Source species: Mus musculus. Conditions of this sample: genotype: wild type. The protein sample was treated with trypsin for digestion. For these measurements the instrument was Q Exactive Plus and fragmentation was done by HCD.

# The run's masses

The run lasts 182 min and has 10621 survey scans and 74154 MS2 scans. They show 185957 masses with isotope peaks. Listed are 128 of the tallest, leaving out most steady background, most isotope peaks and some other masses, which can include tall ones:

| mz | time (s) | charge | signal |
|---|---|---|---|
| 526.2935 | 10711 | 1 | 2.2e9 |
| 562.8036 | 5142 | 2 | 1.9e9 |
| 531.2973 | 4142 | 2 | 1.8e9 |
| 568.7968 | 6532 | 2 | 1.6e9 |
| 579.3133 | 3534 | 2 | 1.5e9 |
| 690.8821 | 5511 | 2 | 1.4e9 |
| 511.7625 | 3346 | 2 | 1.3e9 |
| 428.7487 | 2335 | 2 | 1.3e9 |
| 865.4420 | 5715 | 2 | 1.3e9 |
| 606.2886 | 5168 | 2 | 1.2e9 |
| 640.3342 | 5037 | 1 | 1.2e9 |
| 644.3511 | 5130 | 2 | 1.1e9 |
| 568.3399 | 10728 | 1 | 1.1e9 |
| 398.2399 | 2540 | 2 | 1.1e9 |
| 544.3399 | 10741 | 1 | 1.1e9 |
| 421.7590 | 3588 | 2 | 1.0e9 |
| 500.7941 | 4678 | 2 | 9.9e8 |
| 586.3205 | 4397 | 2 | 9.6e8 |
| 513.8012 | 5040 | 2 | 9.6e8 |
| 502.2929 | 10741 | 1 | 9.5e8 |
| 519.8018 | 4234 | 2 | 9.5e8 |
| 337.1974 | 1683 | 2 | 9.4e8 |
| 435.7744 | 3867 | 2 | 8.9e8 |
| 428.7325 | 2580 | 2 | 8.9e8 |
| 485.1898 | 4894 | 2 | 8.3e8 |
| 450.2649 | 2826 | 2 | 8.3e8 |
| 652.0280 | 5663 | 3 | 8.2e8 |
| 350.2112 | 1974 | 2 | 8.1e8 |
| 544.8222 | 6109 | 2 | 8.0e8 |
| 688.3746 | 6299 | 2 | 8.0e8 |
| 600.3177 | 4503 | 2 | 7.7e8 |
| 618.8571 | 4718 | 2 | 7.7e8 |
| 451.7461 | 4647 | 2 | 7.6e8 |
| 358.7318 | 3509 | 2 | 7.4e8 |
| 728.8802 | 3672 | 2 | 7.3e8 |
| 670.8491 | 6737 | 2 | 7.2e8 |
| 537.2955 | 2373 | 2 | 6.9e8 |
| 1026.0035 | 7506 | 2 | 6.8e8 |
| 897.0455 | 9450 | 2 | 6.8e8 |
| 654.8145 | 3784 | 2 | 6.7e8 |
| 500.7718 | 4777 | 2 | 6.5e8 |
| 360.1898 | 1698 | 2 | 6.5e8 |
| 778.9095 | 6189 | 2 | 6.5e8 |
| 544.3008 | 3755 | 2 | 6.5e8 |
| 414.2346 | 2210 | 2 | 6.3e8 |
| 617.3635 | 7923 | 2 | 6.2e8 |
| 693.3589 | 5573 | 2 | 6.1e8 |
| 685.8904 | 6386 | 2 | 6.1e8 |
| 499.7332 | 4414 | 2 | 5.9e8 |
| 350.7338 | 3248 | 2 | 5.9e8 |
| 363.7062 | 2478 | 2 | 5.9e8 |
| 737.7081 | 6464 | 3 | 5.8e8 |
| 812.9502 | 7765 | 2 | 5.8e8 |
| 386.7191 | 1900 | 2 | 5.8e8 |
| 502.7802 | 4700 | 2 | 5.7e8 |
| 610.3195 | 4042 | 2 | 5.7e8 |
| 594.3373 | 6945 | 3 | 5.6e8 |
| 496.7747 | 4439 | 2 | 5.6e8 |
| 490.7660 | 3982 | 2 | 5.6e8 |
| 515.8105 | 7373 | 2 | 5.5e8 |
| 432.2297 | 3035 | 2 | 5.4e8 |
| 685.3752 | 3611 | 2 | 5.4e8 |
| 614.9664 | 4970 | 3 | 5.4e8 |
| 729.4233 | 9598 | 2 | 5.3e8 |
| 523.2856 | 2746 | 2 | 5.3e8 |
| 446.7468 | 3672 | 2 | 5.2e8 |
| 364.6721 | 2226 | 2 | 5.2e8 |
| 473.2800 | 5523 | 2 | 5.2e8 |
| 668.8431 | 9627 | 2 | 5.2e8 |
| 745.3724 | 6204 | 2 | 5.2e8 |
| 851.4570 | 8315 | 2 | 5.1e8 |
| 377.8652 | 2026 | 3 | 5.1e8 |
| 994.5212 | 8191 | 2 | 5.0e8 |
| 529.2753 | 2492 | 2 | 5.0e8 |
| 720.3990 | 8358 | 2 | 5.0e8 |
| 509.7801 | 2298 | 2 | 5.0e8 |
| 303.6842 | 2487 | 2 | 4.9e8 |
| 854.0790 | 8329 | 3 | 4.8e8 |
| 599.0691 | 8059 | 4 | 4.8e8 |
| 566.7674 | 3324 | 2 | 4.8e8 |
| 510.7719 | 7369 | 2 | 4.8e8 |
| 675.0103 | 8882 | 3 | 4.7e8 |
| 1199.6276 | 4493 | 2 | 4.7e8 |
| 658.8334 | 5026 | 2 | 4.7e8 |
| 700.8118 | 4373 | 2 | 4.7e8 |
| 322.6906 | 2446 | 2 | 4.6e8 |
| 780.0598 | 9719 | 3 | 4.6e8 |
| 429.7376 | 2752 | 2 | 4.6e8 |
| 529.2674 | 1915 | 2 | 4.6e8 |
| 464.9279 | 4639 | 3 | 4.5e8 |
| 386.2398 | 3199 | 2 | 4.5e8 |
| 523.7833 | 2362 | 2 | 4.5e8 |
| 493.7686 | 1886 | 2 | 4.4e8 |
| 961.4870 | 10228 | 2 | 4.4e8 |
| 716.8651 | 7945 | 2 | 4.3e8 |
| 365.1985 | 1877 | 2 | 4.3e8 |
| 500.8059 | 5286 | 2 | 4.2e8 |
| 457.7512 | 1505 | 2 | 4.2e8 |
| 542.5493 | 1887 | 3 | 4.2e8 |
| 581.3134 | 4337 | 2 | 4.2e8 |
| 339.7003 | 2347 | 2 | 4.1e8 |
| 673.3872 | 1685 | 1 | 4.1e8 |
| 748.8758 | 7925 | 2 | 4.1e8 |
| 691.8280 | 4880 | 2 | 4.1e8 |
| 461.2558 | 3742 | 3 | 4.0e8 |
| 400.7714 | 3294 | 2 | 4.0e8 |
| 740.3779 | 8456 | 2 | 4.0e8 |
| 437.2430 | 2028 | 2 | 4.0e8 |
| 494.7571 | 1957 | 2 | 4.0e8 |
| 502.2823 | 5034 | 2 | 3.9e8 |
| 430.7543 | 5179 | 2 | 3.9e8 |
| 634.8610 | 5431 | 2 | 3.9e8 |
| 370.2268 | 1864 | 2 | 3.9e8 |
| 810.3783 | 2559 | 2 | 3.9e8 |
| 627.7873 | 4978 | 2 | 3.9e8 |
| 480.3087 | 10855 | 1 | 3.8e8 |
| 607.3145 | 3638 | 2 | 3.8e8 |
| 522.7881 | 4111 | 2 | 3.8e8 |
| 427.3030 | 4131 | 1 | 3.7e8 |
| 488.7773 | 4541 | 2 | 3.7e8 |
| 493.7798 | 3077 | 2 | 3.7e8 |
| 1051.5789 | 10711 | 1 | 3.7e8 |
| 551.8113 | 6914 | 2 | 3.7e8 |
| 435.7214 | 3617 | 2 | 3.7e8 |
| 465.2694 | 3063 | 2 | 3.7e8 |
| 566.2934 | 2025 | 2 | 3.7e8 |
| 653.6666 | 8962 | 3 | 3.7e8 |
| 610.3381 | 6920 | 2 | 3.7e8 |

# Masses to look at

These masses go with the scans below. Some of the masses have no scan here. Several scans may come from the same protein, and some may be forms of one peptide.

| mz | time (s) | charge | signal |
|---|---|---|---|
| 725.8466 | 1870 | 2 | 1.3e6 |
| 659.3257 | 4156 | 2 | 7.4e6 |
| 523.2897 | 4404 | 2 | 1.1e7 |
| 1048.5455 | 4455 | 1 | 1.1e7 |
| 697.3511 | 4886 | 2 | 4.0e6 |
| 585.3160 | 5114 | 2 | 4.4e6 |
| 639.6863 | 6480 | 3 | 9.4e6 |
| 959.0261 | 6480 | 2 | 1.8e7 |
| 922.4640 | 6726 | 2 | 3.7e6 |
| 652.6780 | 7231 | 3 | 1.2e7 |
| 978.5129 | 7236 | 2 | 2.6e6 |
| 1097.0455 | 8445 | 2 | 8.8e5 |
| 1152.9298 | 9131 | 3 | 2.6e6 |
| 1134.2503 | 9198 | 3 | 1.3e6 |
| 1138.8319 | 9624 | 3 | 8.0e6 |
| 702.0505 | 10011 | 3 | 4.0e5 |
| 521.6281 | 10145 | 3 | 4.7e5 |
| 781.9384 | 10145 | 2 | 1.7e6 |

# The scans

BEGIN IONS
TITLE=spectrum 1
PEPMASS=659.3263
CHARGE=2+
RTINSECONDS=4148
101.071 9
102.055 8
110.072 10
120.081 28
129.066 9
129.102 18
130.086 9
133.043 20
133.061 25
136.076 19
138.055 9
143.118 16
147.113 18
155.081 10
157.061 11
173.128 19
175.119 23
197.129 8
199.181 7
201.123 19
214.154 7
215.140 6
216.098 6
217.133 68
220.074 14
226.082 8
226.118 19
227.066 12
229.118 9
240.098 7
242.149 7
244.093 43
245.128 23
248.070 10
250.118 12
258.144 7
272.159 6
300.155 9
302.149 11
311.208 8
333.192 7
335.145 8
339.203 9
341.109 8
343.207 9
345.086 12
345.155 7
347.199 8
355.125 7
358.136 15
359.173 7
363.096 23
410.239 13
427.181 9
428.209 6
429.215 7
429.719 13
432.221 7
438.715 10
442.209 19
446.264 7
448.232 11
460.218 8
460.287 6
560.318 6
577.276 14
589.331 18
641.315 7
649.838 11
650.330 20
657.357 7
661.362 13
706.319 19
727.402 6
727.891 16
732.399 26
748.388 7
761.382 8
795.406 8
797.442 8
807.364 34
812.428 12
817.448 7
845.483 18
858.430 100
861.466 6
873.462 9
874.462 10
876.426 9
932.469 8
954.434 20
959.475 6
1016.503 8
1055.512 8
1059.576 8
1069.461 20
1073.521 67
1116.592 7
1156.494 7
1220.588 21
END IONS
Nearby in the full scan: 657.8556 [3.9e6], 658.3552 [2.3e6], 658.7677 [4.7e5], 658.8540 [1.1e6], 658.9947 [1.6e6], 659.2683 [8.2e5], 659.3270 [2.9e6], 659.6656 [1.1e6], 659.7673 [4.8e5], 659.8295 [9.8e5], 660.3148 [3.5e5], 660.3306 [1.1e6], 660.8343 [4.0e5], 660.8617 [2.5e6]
Interpreted peaks: y8 (858.430), a2 (217.133), y11 (1073.521), immonium F (120.081), y1 (175.119), b2 (245.128), y12 (1220.588), b5-18 (442.209), y5 (589.331), y8^2 (429.719), b3 (302.149), y3 (347.199), y11-18 (1055.512), b5 (460.218), y10 (1016.503), immonium E (102.055), y7 (761.382), a5 (432.221), b4 (359.173), y9 (959.475), y4 (460.287), int GGT (216.098)
Best candidate: PFGGTPGDELATR
How sure: near certain, 99%
Source protein: ARF GTPase-activating protein GIT1 (Git1, Q68FF6)

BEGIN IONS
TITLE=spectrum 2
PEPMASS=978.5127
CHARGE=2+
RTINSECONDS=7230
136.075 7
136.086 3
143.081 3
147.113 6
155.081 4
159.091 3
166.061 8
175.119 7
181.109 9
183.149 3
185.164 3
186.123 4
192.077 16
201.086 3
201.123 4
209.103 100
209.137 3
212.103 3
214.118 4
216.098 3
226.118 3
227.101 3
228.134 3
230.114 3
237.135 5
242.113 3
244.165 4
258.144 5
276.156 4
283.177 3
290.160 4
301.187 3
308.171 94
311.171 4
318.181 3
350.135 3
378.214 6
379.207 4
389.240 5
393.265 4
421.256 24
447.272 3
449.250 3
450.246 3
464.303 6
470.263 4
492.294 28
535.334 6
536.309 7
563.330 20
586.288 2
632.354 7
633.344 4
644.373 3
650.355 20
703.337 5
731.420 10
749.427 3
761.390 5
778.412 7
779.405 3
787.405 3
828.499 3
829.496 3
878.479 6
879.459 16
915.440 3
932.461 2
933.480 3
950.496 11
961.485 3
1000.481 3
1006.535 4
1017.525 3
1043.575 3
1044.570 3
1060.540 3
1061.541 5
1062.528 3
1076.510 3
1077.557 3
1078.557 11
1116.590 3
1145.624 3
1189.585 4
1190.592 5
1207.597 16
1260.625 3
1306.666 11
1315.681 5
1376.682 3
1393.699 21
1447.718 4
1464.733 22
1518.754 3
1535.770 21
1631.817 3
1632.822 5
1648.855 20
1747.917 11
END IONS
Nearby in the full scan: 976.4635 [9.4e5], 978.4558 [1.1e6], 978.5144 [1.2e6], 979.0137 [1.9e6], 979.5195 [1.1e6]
Interpreted peaks: b2 (209.103), b3 (308.171), b5 (492.294), b4 (421.256), y13 (1464.733), y12 (1393.699), y14 (1535.770), b7 (650.355), y15 (1648.855), b6 (563.330), y10 (1207.597), y7 (879.459), y8 (950.496), y9 (1078.557), y16 (1747.917), b13 (1306.666), b8-18 (731.420), a2 (181.109), b7-18 (632.354), y6 (778.412), y4 (536.309), y1 (147.113), b9 (878.479), a6 (535.334), y3 (389.240), y6-17 (761.390), int HV (237.135), y10-18 isotope (1190.592), y2-18 (258.144), y15-17 isotope (1632.822), b3-18 (290.160), b10 (1006.535), y2 (276.156), y13-17 (1447.718), y10-18 (1189.585), y14-17 (1518.754), int TQ-18 (212.103), b8 (749.427), y15-17 (1631.817), int AA (143.081), int TQ (230.114), b11-17 (1060.540), y12-17 (1376.682)
Best candidate: AHVLAASVEQATQNFLEK
How sure: near certain, 99%
Source protein: Catenin alpha-2 (Ctnna2, Q61301)

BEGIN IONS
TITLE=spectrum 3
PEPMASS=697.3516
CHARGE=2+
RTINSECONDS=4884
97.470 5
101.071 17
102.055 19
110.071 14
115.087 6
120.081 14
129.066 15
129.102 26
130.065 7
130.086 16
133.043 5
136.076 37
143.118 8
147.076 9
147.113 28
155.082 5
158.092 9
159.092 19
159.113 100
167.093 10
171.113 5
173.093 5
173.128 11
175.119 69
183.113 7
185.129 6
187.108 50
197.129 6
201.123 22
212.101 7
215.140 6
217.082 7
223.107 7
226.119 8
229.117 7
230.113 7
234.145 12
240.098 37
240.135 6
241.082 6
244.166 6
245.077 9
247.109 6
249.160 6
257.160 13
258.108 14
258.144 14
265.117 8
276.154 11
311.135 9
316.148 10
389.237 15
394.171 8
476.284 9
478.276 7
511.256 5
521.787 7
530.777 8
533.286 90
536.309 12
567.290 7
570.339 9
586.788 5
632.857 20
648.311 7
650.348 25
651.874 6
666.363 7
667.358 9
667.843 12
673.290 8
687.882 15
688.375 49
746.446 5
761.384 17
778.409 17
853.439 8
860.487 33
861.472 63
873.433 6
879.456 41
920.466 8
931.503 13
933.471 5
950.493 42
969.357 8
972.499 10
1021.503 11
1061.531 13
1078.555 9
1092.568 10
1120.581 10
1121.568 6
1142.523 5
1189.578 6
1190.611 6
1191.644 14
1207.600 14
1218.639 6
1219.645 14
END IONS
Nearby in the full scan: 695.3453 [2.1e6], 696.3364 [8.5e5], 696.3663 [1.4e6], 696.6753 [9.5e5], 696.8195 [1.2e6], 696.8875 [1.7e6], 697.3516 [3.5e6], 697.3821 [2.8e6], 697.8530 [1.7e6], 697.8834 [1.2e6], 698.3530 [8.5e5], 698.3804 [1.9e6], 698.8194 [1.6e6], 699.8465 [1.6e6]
Relative to scan 2, this peptide measures about 562.32 Da lighter. Recurring here: scan 2's y2, y3, y4, y6, y7, y8, y9 and y10. Shifted by that mass: scan 2's b8 to 187.108 (b2 here), b9 to 316.148 (b3 here).
Interpreted peaks: a2 (159.113), b2 (187.108), y8 (950.493), y7 (879.456), y1 (147.113), y1-18 (129.102), y5 (650.348), immonium E (102.055), immonium Q (101.071), y6-17 (761.384), y6 (778.409), y1-17 (130.086), y3 (389.237), y10 (1207.600), y2-18 (258.144), immonium F (120.081), y9-17 (1061.531), y4 (536.309), y2 (276.154), b3 (316.148), y9 (1078.555), y9-18^2 (530.777), y10-18 (1189.578), y8-17 (933.471)
Best candidate: SVEQATQNFLEK
How sure: near certain, 99%
Source protein: Catenin alpha-2 (Ctnna2, Q61301)

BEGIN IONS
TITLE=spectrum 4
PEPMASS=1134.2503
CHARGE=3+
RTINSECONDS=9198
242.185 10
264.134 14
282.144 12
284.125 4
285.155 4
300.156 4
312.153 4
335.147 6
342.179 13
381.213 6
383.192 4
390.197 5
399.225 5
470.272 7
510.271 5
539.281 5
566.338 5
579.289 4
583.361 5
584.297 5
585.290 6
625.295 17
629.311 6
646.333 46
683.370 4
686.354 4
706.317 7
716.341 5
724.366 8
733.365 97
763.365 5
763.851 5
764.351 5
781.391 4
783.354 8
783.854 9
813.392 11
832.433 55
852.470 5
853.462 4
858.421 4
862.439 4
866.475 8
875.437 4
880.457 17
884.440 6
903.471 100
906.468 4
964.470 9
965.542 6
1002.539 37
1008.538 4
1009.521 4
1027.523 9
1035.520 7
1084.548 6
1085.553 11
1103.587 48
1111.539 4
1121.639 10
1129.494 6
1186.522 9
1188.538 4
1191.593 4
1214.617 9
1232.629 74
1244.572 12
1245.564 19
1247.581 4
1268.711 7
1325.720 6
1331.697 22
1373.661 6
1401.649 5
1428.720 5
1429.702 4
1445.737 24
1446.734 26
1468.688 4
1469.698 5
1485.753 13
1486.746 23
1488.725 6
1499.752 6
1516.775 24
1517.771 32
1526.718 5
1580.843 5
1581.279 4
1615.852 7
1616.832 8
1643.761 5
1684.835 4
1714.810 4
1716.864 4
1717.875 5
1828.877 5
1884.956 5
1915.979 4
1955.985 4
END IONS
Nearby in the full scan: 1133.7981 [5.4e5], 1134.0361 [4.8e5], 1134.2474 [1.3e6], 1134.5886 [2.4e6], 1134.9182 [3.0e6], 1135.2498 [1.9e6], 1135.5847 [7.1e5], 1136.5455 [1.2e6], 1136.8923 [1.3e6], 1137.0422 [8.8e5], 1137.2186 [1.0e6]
Interpreted peaks: nothing assigned
Best candidate: no confident match

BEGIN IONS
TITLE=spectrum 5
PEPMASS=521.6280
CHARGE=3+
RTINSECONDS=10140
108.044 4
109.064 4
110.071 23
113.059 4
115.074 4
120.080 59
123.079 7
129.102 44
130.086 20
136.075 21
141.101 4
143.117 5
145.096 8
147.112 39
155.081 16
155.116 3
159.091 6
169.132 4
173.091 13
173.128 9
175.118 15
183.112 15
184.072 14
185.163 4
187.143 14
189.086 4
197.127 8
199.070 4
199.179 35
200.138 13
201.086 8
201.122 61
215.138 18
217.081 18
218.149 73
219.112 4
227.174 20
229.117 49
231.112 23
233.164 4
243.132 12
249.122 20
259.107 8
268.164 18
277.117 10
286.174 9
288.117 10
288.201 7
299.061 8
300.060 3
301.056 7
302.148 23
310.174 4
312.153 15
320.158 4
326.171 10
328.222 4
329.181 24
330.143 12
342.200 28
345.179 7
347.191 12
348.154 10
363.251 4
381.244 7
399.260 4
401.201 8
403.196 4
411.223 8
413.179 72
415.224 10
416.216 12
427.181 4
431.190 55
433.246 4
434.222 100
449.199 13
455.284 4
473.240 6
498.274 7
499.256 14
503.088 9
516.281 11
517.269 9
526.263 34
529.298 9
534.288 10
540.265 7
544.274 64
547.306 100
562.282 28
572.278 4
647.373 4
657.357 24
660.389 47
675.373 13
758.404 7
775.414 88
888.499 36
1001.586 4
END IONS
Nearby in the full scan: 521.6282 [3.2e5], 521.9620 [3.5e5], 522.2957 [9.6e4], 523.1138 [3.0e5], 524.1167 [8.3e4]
Interpreted peaks: y4 (434.222), y5 (547.306), y7 (775.414), y2 (218.149), b5-18 (544.274), y2-17 (201.122), immonium F (120.080), b4-18 (431.190), int ID (229.117), y6 (660.389), y1-18 (129.102), y1 (147.112), y8 (888.499), int LI-28 (199.179), int IID (342.200), b5 (562.282), b6-18 (657.357), y3-18 (329.181), y1-17 (130.086), int LI (227.174), a2 (249.122), int SE (217.081), int TL (215.138), int ATL-18 (268.164), int AT-18 (155.081), int TL-28 (187.143), y2-18 (200.138), b4 (449.199), int AT (173.091), b6 (675.373), b3-18 (330.143), y4-18 (416.216), y3 (347.191), int SEA (288.117), a5 (534.288), b2 (277.117), b3 (348.154), y5-18 (529.298), int ATL (286.174), b2-18 (259.107), int LSEA (401.201), int EA (201.086), int AT-28 (145.096), int TL-18 (197.127), a3 (320.158), int SE-28 (189.086), int LIID (455.284), int ATLI (399.260), y9 (1001.586), int TLI (328.222), int SE-18 (199.070), int FA (219.112), a6 (647.373), int FATL (433.246)
Best candidate: EFATLIIDILSEAK
How sure: near certain, 99%
Source protein: ARF GTPase-activating protein GIT1 (Git1, Q68FF6)

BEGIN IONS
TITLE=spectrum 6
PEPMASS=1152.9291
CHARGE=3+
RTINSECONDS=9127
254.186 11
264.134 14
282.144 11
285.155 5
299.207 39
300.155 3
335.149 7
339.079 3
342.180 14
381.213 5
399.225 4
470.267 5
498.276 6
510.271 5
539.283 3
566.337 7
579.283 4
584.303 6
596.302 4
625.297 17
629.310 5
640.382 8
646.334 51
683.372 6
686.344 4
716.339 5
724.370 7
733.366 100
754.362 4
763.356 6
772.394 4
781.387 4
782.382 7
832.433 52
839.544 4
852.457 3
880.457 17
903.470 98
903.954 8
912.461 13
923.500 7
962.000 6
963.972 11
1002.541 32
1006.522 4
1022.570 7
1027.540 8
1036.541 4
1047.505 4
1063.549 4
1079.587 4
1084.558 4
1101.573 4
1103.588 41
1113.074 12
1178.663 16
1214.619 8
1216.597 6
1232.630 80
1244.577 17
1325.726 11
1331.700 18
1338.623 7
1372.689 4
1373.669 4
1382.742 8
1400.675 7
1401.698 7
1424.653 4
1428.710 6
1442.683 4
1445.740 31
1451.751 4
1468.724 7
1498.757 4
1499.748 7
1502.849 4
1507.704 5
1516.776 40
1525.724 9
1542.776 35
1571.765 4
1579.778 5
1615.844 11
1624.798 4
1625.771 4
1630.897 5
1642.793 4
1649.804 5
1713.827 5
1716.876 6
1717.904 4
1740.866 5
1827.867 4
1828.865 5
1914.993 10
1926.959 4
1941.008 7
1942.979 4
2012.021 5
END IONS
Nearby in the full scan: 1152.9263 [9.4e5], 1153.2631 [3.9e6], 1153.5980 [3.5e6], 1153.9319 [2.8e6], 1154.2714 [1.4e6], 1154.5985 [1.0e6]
Interpreted peaks: y6 (733.366), y8 (903.470), y11 (1232.630), y7 (832.433), y5 (646.334), y10 (1103.588), y14 (1516.776), b2 (299.207), b14 (1542.776), y9 (1002.541), y13 (1445.740), y12 (1331.700), int PPFPAD (625.297), b11 (1178.663), int PPF (342.180), b17-18^2 (912.461), b21^2 (1113.074), b12 (1325.726), int PTT-18 (282.144), y15 (1615.844), y18 (1914.993), y11-18 (1214.619), b5 (640.382), b13 (1382.742), y2 (335.149), y14-17 (1499.748), y27-17^2 (1400.675), b9 (1022.570), b18 (1941.008), b8 (923.500), int PTTVAN (584.303), y13-17 (1428.710), b18-18^2 (962.000), y30^2 (1579.778), y6-17 (716.339), int PPFPA (510.271), int VAN (285.155), y5-17 (629.310), b16 (1740.866), b19 (2012.021), y14-18 (1498.757), b20^2 (1063.549), b19^2 (1006.522), int PTTV (399.225), b10 (1079.587), int PADVGV (539.283), int PTT (300.155)
Best candidate: LK(+57.02)PPFPADVGVFGC(+57.02)PTTVANVETVAVSPTIC(+57.02)R
How sure: likely, 65%
Runners-up: (+57.02)-LKPPFPADVGVFGC(+57.02)PTTVANVETVAVSPTIC(+57.02)R [long shot, 5%]
Source protein: NADH dehydrogenase [ubiquinone] flavoprotein 1, mitochondrial (Ndufv1, Q91YT0), if the peptide is right

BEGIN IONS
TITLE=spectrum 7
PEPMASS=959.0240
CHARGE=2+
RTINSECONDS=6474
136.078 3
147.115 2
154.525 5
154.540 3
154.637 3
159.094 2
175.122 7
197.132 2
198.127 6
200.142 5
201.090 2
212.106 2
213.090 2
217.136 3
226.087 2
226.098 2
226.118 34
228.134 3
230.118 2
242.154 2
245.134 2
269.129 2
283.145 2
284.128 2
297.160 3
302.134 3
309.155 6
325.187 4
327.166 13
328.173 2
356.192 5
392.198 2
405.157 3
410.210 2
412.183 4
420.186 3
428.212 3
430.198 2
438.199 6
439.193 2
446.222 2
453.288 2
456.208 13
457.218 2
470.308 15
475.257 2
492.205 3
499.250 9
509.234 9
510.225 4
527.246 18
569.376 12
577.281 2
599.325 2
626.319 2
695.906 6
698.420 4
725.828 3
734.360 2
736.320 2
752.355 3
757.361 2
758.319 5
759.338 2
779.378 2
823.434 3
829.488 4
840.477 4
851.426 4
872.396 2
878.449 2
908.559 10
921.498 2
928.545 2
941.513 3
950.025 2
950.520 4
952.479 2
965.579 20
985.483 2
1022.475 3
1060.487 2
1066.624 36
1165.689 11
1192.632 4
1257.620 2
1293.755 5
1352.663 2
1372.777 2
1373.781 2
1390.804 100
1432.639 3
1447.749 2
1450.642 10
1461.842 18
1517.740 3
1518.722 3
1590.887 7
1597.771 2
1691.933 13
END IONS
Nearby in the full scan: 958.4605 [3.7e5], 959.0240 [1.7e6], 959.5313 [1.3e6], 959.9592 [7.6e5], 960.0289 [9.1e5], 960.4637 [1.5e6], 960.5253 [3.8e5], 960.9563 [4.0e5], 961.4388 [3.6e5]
Interpreted peaks: y13 (1390.804), y10 (1066.624), b2 (226.118), y9 (965.579), b5 (527.246), y14 (1461.842), y4 (470.308), b4 (456.208), y16 (1691.933), b3 (327.166), y5 (569.376), y11 (1165.689), y8 (908.559), b5-18 (509.234), a5 (499.250), y1 (175.122), y15 (1590.887), b3-18 (309.155), b4-18 (438.199), y13^2 (695.906), y12 (1293.755), precursor-17^2 (950.520), b8 (851.426), int PQV (325.187), y6 (698.420), int TEA (302.134), a4 (428.212), b7 (752.355), int QV (228.134), a8 (823.434), precursor-18^2 (950.025), b9 (952.479), y13-17 (1373.781), b14 (1447.749)
Best candidate: PQTEAPQVTGPIEVPVVR
How sure: near certain, 99%
Source protein: Cysteine-rich protein 2 (Crip2, Q9DCT8)

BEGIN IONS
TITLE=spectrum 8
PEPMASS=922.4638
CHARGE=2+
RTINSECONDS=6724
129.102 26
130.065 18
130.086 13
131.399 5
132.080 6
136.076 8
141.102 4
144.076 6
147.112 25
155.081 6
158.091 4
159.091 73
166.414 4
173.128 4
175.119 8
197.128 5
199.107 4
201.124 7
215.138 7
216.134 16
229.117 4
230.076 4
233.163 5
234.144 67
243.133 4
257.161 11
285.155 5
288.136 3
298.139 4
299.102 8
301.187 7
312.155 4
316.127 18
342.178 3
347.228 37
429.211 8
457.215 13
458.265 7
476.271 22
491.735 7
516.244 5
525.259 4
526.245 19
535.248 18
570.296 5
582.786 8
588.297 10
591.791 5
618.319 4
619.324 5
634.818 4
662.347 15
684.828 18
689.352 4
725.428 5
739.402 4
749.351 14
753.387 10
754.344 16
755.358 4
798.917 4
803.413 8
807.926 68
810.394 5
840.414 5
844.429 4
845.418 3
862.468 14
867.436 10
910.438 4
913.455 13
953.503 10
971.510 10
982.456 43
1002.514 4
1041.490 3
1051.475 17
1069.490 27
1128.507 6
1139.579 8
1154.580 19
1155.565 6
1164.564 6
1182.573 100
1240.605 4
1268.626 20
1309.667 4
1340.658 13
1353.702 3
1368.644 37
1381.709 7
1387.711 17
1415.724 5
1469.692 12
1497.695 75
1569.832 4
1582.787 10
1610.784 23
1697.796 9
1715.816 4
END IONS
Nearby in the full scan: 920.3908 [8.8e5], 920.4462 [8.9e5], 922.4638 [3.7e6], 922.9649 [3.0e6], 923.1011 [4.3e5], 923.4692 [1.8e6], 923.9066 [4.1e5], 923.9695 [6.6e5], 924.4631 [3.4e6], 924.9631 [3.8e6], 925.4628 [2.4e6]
Interpreted peaks: b11 (1182.573), b13 (1497.695), immonium W (159.091), y14^2 (807.926), y2 (234.144), b9 (982.456), y3 (347.228), b12 (1368.644), b10 (1069.490), y1-18 (129.102), y1 (147.112), b14 (1610.784), y4 (476.271), a11 (1154.580), b10-18^2 (526.245), b10^2 (535.248), b12^2 (684.828), int WE (316.127), y12 (1387.711), b10-18 (1051.475), y2-18 (216.134), b7 (754.344), y5 (662.347), y7 (862.468), b13^2 (749.351), a12 (1340.658), b4 (457.215), y1-17 (130.086), precursor-18^2 (913.455), a13 (1469.692), a14 (1582.787), b8 (867.436), b15 (1697.796), int LWE (429.211), b11-18^2 (582.786), y4-18 (458.265), b9^2 (491.735), int SL (201.124), int EI-28 (215.138), b11-18 (1164.564), int SLWE (516.244), b11^2 (591.791), int ID (229.117), y14-18^2 (798.917), b2 (230.076), int EI (243.133), int PAE (298.139), int SL-28 (173.128), int WE-28 (288.136), a10 (1041.490)
Best candidate: GD(+57.02)ARPAEIDSLWEISK
How sure: long shot, 35%
Runners-up: (+57.02)-GDARPAEIDSLWEISK [long shot, 20%]
Source protein: NADH dehydrogenase [ubiquinone] flavoprotein 1, mitochondrial (Ndufv1, Q91YT0), if the peptide is right

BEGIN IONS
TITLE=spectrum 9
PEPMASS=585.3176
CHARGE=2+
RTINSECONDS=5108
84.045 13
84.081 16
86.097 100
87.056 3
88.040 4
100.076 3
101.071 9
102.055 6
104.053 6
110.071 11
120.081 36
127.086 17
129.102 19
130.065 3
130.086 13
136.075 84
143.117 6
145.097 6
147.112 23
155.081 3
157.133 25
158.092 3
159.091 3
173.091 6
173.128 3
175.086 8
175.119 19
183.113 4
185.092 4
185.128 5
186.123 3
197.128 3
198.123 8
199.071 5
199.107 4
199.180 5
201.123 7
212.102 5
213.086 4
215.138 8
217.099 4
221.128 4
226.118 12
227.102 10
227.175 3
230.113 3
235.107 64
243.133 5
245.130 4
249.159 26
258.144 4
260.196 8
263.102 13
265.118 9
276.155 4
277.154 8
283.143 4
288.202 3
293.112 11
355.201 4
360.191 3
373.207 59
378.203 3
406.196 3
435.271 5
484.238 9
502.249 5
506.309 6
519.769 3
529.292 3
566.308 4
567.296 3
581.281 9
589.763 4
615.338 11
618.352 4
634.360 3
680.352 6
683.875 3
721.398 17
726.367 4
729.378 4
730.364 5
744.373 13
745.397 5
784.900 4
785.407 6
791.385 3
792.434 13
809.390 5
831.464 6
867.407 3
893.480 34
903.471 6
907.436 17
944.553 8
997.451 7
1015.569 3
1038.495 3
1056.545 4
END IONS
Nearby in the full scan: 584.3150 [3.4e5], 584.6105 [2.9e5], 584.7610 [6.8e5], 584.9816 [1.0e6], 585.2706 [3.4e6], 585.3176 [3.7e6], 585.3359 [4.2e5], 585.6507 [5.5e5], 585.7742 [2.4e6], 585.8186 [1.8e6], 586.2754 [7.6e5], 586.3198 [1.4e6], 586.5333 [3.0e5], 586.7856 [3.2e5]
Interpreted peaks: immonium L/I (86.097), immonium Y (136.075), immonium F (120.081), y8 (893.480), a2 (249.159), y1 (175.119), y6 (721.398), y7 (792.434), immonium Q-17 (84.045), immonium Q (101.071), b2 (277.154), y4 (506.309), y3 (435.271), y9 (1056.545), y1-17 (158.092), y5 (634.360), b3 (378.203), y9-18^2 (519.769), b3-18 (360.191), y2 (288.202)
Best candidate: LYTASQAFLR
How sure: near certain, 99%
Source protein: Catenin alpha-2 (Ctnna2, Q61301)

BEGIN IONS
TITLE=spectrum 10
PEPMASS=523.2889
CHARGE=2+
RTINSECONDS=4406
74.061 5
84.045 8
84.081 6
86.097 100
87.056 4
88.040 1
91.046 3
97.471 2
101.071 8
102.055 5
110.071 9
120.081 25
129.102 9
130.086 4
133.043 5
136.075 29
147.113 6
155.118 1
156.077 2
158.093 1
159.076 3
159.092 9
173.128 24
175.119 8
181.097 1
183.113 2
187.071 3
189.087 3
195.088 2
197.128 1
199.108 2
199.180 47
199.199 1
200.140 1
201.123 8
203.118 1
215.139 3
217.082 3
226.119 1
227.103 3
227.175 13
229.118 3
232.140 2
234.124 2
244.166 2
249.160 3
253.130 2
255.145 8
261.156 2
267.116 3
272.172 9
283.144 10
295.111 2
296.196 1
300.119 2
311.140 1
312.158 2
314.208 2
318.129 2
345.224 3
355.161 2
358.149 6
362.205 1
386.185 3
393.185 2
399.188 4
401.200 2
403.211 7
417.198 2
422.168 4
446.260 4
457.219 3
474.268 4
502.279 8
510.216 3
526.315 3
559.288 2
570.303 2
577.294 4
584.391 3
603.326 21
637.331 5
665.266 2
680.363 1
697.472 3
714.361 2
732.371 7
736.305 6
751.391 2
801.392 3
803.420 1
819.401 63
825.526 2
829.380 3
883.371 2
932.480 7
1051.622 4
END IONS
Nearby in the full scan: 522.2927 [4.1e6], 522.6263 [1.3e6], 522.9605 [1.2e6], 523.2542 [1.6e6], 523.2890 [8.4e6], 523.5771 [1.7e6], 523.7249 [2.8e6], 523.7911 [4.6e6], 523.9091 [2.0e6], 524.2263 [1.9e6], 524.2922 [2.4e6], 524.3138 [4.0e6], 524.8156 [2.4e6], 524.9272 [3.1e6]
Interpreted peaks: immonium L/I (86.097), y7 (819.401), a2 (199.180), int LS-28 (173.128), y5 (603.326), b2 (227.175), y2 (272.172), y2-17 (255.145), immonium E-18 (84.045), int LS (201.123), y4 (502.279), y1 (175.119), y3 (403.211), y6 (732.371), y8 (932.480), immonium E (102.055), immonium T (74.061), y3-17 (386.185), int SE-28 (189.087), y7-18 (801.392), int SE (217.082), y7-18^2 (401.200), int SET (318.129), int SET-18 (300.119), b3 (314.208), int LS-18 (183.113), y6-18 (714.361), int SETV (417.198), y1-17 (158.093), b3-18 (296.196)
Best candidate: LLSETVMPR
How sure: near certain, 99%
Source protein: Catenin alpha-2 (Ctnna2, Q61301)

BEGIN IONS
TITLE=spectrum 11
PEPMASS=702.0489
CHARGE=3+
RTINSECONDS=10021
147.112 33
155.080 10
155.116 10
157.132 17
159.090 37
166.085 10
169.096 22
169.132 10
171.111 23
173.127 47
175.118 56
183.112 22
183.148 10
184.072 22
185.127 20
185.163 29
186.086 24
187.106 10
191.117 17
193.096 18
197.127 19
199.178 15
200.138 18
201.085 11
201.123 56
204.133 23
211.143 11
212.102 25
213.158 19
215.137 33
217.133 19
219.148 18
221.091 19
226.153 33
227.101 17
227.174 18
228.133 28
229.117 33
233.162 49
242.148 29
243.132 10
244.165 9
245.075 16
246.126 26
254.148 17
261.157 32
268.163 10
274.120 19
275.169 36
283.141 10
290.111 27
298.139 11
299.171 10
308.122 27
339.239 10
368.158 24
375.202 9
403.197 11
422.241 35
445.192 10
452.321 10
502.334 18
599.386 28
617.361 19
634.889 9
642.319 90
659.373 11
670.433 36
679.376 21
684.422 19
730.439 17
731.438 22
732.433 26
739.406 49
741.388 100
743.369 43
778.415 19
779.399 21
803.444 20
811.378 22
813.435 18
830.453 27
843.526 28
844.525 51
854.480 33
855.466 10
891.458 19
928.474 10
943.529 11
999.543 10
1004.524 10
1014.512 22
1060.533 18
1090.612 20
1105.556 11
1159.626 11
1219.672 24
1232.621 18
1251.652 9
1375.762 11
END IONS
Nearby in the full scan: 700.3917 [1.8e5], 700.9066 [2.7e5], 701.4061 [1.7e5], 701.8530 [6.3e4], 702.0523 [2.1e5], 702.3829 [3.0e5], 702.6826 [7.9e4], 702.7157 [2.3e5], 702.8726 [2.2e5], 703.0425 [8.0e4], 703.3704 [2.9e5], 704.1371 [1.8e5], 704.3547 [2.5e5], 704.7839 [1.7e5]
Interpreted peaks: y7 (741.388), y6 (642.319), y3 (275.169), y4 (422.241), y1 (147.112), y8 (854.480), int PKLLF (599.386), b3 (308.122), b3-18 (290.111), int GYF (368.158), y2 (204.133), y9 (1014.512), b10 (1090.612), b2 (221.091), int KLLF (502.334), a2 (193.096), y11 (1232.621), b4-18 (403.197), int IPKL (452.321), int IPK (339.239), y2-17 (187.106)
Best candidate: YGSIPKLLFAC(+57.02)IVGYFAGK
How sure: near certain, 99%
Source protein: OCIA domain-containing protein 1 (Ociad1, Q9CRD0)

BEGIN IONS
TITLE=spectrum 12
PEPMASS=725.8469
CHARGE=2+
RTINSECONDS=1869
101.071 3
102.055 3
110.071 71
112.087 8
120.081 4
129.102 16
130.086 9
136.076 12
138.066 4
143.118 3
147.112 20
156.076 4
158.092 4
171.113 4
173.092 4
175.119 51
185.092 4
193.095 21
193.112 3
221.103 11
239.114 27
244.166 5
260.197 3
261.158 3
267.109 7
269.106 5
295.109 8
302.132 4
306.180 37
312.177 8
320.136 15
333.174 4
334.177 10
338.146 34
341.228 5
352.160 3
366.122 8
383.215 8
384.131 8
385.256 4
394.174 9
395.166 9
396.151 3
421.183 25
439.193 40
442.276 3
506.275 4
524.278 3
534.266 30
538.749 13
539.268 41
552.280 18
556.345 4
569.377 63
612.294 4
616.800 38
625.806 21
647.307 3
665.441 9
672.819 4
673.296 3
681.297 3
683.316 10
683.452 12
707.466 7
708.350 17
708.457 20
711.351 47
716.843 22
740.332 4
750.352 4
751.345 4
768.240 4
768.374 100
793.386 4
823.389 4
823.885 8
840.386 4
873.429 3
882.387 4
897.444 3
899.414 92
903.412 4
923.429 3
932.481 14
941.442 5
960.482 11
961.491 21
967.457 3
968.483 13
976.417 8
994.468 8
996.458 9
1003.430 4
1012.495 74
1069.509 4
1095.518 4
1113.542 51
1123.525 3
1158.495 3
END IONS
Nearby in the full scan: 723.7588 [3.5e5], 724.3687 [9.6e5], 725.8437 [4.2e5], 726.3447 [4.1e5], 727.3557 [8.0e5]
Interpreted peaks: y8 (768.374), y9 (899.414), y10 (1012.495), immonium H (110.071), y1 (175.119), y11 (1113.542), y7 (711.351), y5-18 (539.268), b4 (439.193), y12-18^2 (616.800), b3 (338.146), b5-18 (534.266), int HT (239.114), b4-18 (421.183), precursor-18^2 (716.843), y12^2 (625.806), b5 (552.280), b3-18 (320.136), int HT-18 (221.103), b6 (683.316), y2 (312.177), immonium R-17 (112.087), int EH (267.109), a2 (173.092), y8-17 (751.345), y9-17 (882.387), b7 (740.332), y1-17 (158.092), a5 (524.278), immonium E (102.055)
Best candidate: AEHTLMGPGGSTHR
How sure: near certain, 99%
Source protein: ARF GTPase-activating protein GIT1 (Git1, Q68FF6)

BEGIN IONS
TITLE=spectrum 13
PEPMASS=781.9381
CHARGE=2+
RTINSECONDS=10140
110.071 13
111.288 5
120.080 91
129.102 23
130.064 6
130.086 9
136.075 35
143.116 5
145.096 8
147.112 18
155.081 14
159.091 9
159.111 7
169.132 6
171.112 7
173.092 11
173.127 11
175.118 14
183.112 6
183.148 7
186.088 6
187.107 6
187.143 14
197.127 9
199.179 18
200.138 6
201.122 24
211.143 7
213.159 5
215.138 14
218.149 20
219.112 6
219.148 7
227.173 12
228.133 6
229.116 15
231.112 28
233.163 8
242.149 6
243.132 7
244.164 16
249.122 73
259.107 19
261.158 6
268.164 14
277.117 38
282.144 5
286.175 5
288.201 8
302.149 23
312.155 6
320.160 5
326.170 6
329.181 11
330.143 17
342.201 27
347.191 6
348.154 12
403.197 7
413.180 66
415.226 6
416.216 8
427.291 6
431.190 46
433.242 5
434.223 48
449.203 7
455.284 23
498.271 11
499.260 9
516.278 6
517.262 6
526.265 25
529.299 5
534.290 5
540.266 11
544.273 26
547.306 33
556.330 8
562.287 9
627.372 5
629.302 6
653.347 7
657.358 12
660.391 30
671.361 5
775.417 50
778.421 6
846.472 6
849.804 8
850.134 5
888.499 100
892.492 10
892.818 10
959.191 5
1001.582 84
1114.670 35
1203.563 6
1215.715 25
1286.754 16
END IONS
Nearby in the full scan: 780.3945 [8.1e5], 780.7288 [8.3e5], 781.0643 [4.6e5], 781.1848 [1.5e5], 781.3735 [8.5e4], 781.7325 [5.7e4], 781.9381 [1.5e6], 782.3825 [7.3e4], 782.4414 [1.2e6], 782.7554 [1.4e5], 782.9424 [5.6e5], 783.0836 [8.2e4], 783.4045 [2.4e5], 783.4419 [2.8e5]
Same neutral mass as scan 5, in a different charge state and at about the same time. The peaks in common include scan 5's y2, y3, y4, y5, y6, y7, y8 and y9.
Interpreted peaks: y8 (888.499), immonium F (120.080), y9 (1001.582), a2 (249.122), y7 (775.417), y4 (434.223), b4-18 (431.190), b2 (277.117), y10 (1114.670), y5 (547.306), y6 (660.391), int IID (342.201), b5-18 (544.273), y11 (1215.715), y2-17 (201.122), y1-18 (129.102), int LIID (455.284), y2 (218.149), b2-18 (259.107), y1 (147.112), int LI-28 (199.179), b3-18 (330.143), y12 (1286.754), int ID (229.116), int TL (215.138), int AT-18 (155.081), int TL-28 (187.143), int ATL-18 (268.164), int LI (227.173), b3 (348.154), b6-18 (657.358), y3-18 (329.181), int AT (173.092), b5 (562.287), int TL-18 (197.127), y1-17 (130.086), y4-18 (416.216), int AT-28 (145.096), b4 (449.203), y3 (347.191), y2-18 (200.138), int FA (219.112), y5-18 (529.299), int FATL (433.242), a3 (320.160), int ATL (286.175), a5 (534.290)
Best candidate: EFATLIIDILSEAK
How sure: near certain, 99%
Source protein: ARF GTPase-activating protein GIT1 (Git1, Q68FF6)

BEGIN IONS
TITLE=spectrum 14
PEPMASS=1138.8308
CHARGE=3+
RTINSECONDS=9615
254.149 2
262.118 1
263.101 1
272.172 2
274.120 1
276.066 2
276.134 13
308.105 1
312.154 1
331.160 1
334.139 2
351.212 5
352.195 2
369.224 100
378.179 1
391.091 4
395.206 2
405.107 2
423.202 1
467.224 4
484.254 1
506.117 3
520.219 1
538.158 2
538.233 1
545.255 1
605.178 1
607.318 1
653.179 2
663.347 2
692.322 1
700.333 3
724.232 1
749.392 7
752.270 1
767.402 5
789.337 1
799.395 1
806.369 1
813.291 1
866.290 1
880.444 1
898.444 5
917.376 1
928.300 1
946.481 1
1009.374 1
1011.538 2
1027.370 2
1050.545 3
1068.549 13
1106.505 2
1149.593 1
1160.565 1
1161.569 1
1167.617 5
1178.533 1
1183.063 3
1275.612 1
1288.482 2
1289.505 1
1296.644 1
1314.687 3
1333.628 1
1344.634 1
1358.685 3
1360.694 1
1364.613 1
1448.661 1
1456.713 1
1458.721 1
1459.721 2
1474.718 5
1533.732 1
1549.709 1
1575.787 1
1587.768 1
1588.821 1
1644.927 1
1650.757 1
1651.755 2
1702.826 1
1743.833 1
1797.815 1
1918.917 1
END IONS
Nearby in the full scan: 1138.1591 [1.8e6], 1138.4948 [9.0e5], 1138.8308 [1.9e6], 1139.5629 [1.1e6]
Interpreted peaks: nothing assigned
Best candidate: not identified

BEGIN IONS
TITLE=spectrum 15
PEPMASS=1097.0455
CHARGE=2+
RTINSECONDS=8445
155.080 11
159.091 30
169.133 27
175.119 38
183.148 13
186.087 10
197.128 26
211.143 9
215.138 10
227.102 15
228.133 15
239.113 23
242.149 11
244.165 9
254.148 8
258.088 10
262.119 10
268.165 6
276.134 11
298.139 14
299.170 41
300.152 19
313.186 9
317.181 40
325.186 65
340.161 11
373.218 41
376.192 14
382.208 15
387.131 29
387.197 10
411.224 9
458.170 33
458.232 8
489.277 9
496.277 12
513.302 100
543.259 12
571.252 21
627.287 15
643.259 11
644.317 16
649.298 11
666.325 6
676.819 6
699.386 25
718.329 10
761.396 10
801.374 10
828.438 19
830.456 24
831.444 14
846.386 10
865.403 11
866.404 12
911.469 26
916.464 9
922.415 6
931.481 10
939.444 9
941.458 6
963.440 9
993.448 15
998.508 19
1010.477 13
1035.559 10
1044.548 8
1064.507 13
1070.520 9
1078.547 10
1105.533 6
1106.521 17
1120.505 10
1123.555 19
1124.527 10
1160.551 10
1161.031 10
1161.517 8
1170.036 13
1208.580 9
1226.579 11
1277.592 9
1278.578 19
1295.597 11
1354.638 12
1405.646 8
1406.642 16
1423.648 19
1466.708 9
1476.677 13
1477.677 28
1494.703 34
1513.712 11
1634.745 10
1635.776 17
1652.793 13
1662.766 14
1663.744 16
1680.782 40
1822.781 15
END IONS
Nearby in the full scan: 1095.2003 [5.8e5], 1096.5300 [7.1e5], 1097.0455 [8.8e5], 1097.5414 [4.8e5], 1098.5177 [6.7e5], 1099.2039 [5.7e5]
Interpreted peaks: y5 (513.302), int PVQ (325.186), y3-18 (299.170), y3 (317.181), b16 (1680.782), b15 (1494.703), immonium W (159.091), b15-17 (1477.677), y6 (699.386), b10 (1123.555), b14 (1423.648), b12-17 (1278.578), y3-17 (300.152), b10-17 (1106.521), b16-17 (1663.744), b14-17 (1406.642), int PVQG (382.208), b9-17 (993.448), b16-18 (1662.766), b15-18 (1476.677), a16 (1652.793), b9 (1010.477), y5-17 (496.277), b12 (1295.597), b2 (242.149), b6-17 (649.298), b7-18 (761.396), b12-18 (1277.592), y11 (1070.520), a15 (1466.708), b8 (939.444), b14-18 (1405.646), b13^2 (676.819), b10-18 (1105.533), b6 (666.325), b8-17 (922.415)
Best candidate: QIEGHTIC(+57.02)ALGDGAAWPVQGL
How sure: near certain, 99%
Source protein: NADH dehydrogenase [ubiquinone] flavoprotein 1, mitochondrial (Ndufv1, Q91YT0)

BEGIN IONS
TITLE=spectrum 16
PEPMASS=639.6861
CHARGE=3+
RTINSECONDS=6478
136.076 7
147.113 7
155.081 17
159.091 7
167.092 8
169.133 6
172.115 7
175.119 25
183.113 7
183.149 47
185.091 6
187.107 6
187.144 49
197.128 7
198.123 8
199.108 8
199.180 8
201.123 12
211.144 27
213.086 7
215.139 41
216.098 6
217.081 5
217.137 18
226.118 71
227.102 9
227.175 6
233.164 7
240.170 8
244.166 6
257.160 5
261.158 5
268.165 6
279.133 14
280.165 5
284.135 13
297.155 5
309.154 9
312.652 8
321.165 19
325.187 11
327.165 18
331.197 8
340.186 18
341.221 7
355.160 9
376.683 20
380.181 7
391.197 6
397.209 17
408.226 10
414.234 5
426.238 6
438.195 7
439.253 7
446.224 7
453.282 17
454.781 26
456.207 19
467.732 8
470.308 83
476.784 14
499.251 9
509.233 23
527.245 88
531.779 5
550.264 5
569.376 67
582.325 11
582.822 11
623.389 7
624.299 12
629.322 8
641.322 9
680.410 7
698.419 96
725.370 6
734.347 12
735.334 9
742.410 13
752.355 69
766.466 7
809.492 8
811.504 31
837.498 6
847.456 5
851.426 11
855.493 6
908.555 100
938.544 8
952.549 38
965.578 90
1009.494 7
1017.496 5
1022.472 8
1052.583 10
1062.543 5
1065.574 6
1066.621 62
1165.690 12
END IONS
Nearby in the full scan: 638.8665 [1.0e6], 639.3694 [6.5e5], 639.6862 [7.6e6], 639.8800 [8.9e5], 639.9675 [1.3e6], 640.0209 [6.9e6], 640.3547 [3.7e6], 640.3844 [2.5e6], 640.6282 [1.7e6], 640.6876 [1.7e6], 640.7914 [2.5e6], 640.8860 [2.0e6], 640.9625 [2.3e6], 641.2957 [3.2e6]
The same neutral mass as scan 7, at another charge and at about the same time. Recurring here: scan 7's y1, y4, y5, y6, y8, y9, y10 and y11.
Interpreted peaks: y8 (908.555), y6 (698.419), y9 (965.578), b5 (527.245), y4 (470.308), b2 (226.118), b7 (752.355), y5 (569.376), y10 (1066.621), int PI-28 (183.149), y7 (811.504), int PI (211.144), y8^2 (454.781), y1 (175.119), b5-18 (509.233), b4 (456.207), int PIE (340.186), b3 (327.165), int GPIE (397.209), int GP (155.081), y4-17 (453.282), b6 (624.299), b7-18 (734.347), y11 (1165.690), int VT (201.123), int PQV (325.187), b8 (851.426), a5 (499.251), b3-18 (309.154), b7-17 (735.334), a2 (198.123), int PIEV (439.253), b4-18 (438.195), int VP (197.128), b10 (1009.494), int VT-18 (183.113), y6-18 (680.410), int GPI (268.165), int VP-28 (169.133), int APQ (297.155), y2-17 (257.160)
Best candidate: PQTEAPQVTGPIEVPVVR
How sure: near certain, 99%
Source protein: Cysteine-rich protein 2 (Crip2, Q9DCT8)

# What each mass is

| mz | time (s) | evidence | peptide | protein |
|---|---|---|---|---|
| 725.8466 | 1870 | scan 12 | AEHTLMGPGGSTHR | Git1 |
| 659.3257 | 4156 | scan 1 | PFGGTPGDELATR | Git1 |
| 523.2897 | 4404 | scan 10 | LLSETVMPR | Ctnna2 |
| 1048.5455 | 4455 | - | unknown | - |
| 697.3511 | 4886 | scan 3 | SVEQATQNFLEK | Ctnna2 |
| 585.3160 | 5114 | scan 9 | LYTASQAFLR | Ctnna2 |
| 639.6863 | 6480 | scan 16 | PQTEAPQVTGPIEVPVVR | Crip2 |
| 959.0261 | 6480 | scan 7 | PQTEAPQVTGPIEVPVVR | Crip2 |
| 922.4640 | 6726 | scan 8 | GD(+57.02)ARPAEIDSLWEISK (only a guess) | Ndufv1, if the peptide is right |
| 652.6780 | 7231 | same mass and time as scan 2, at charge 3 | AHVLAASVEQATQNFLEK | Ctnna2 |
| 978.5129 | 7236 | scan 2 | AHVLAASVEQATQNFLEK | Ctnna2 |
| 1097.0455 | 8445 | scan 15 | QIEGHTIC(+57.02)ALGDGAAWPVQGL | Ndufv1 |
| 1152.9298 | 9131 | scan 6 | LK(+57.02)PPFPADVGVFGC(+57.02)PTTVANVETVAVSPTIC(+57.02)R (uncertain) | Ndufv1, if the peptide is right |
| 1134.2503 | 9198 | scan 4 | unknown | - |
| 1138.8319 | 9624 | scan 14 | unknown | - |
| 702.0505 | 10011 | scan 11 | YGSIPKLLFAC(+57.02)IVGYFAGK | Ociad1 |
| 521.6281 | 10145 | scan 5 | EFATLIIDILSEAK | Git1 |
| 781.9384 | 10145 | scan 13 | EFATLIIDILSEAK | Git1 |

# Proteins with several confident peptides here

- Scans 1, 5, 12 and 13: 3 peptides of ARF GTPase-activating protein GIT1 (Git1, Q68FF6). These scans cover residues 348-361, 497-510 and 527-539 of its 770 residues.
- Scans 2, 3, 9 and 10: 4 peptides of Catenin alpha-2 (Ctnna2, Q61301). These scans cover residues 57-74, 220-229 and 576-584 of its 953 residues.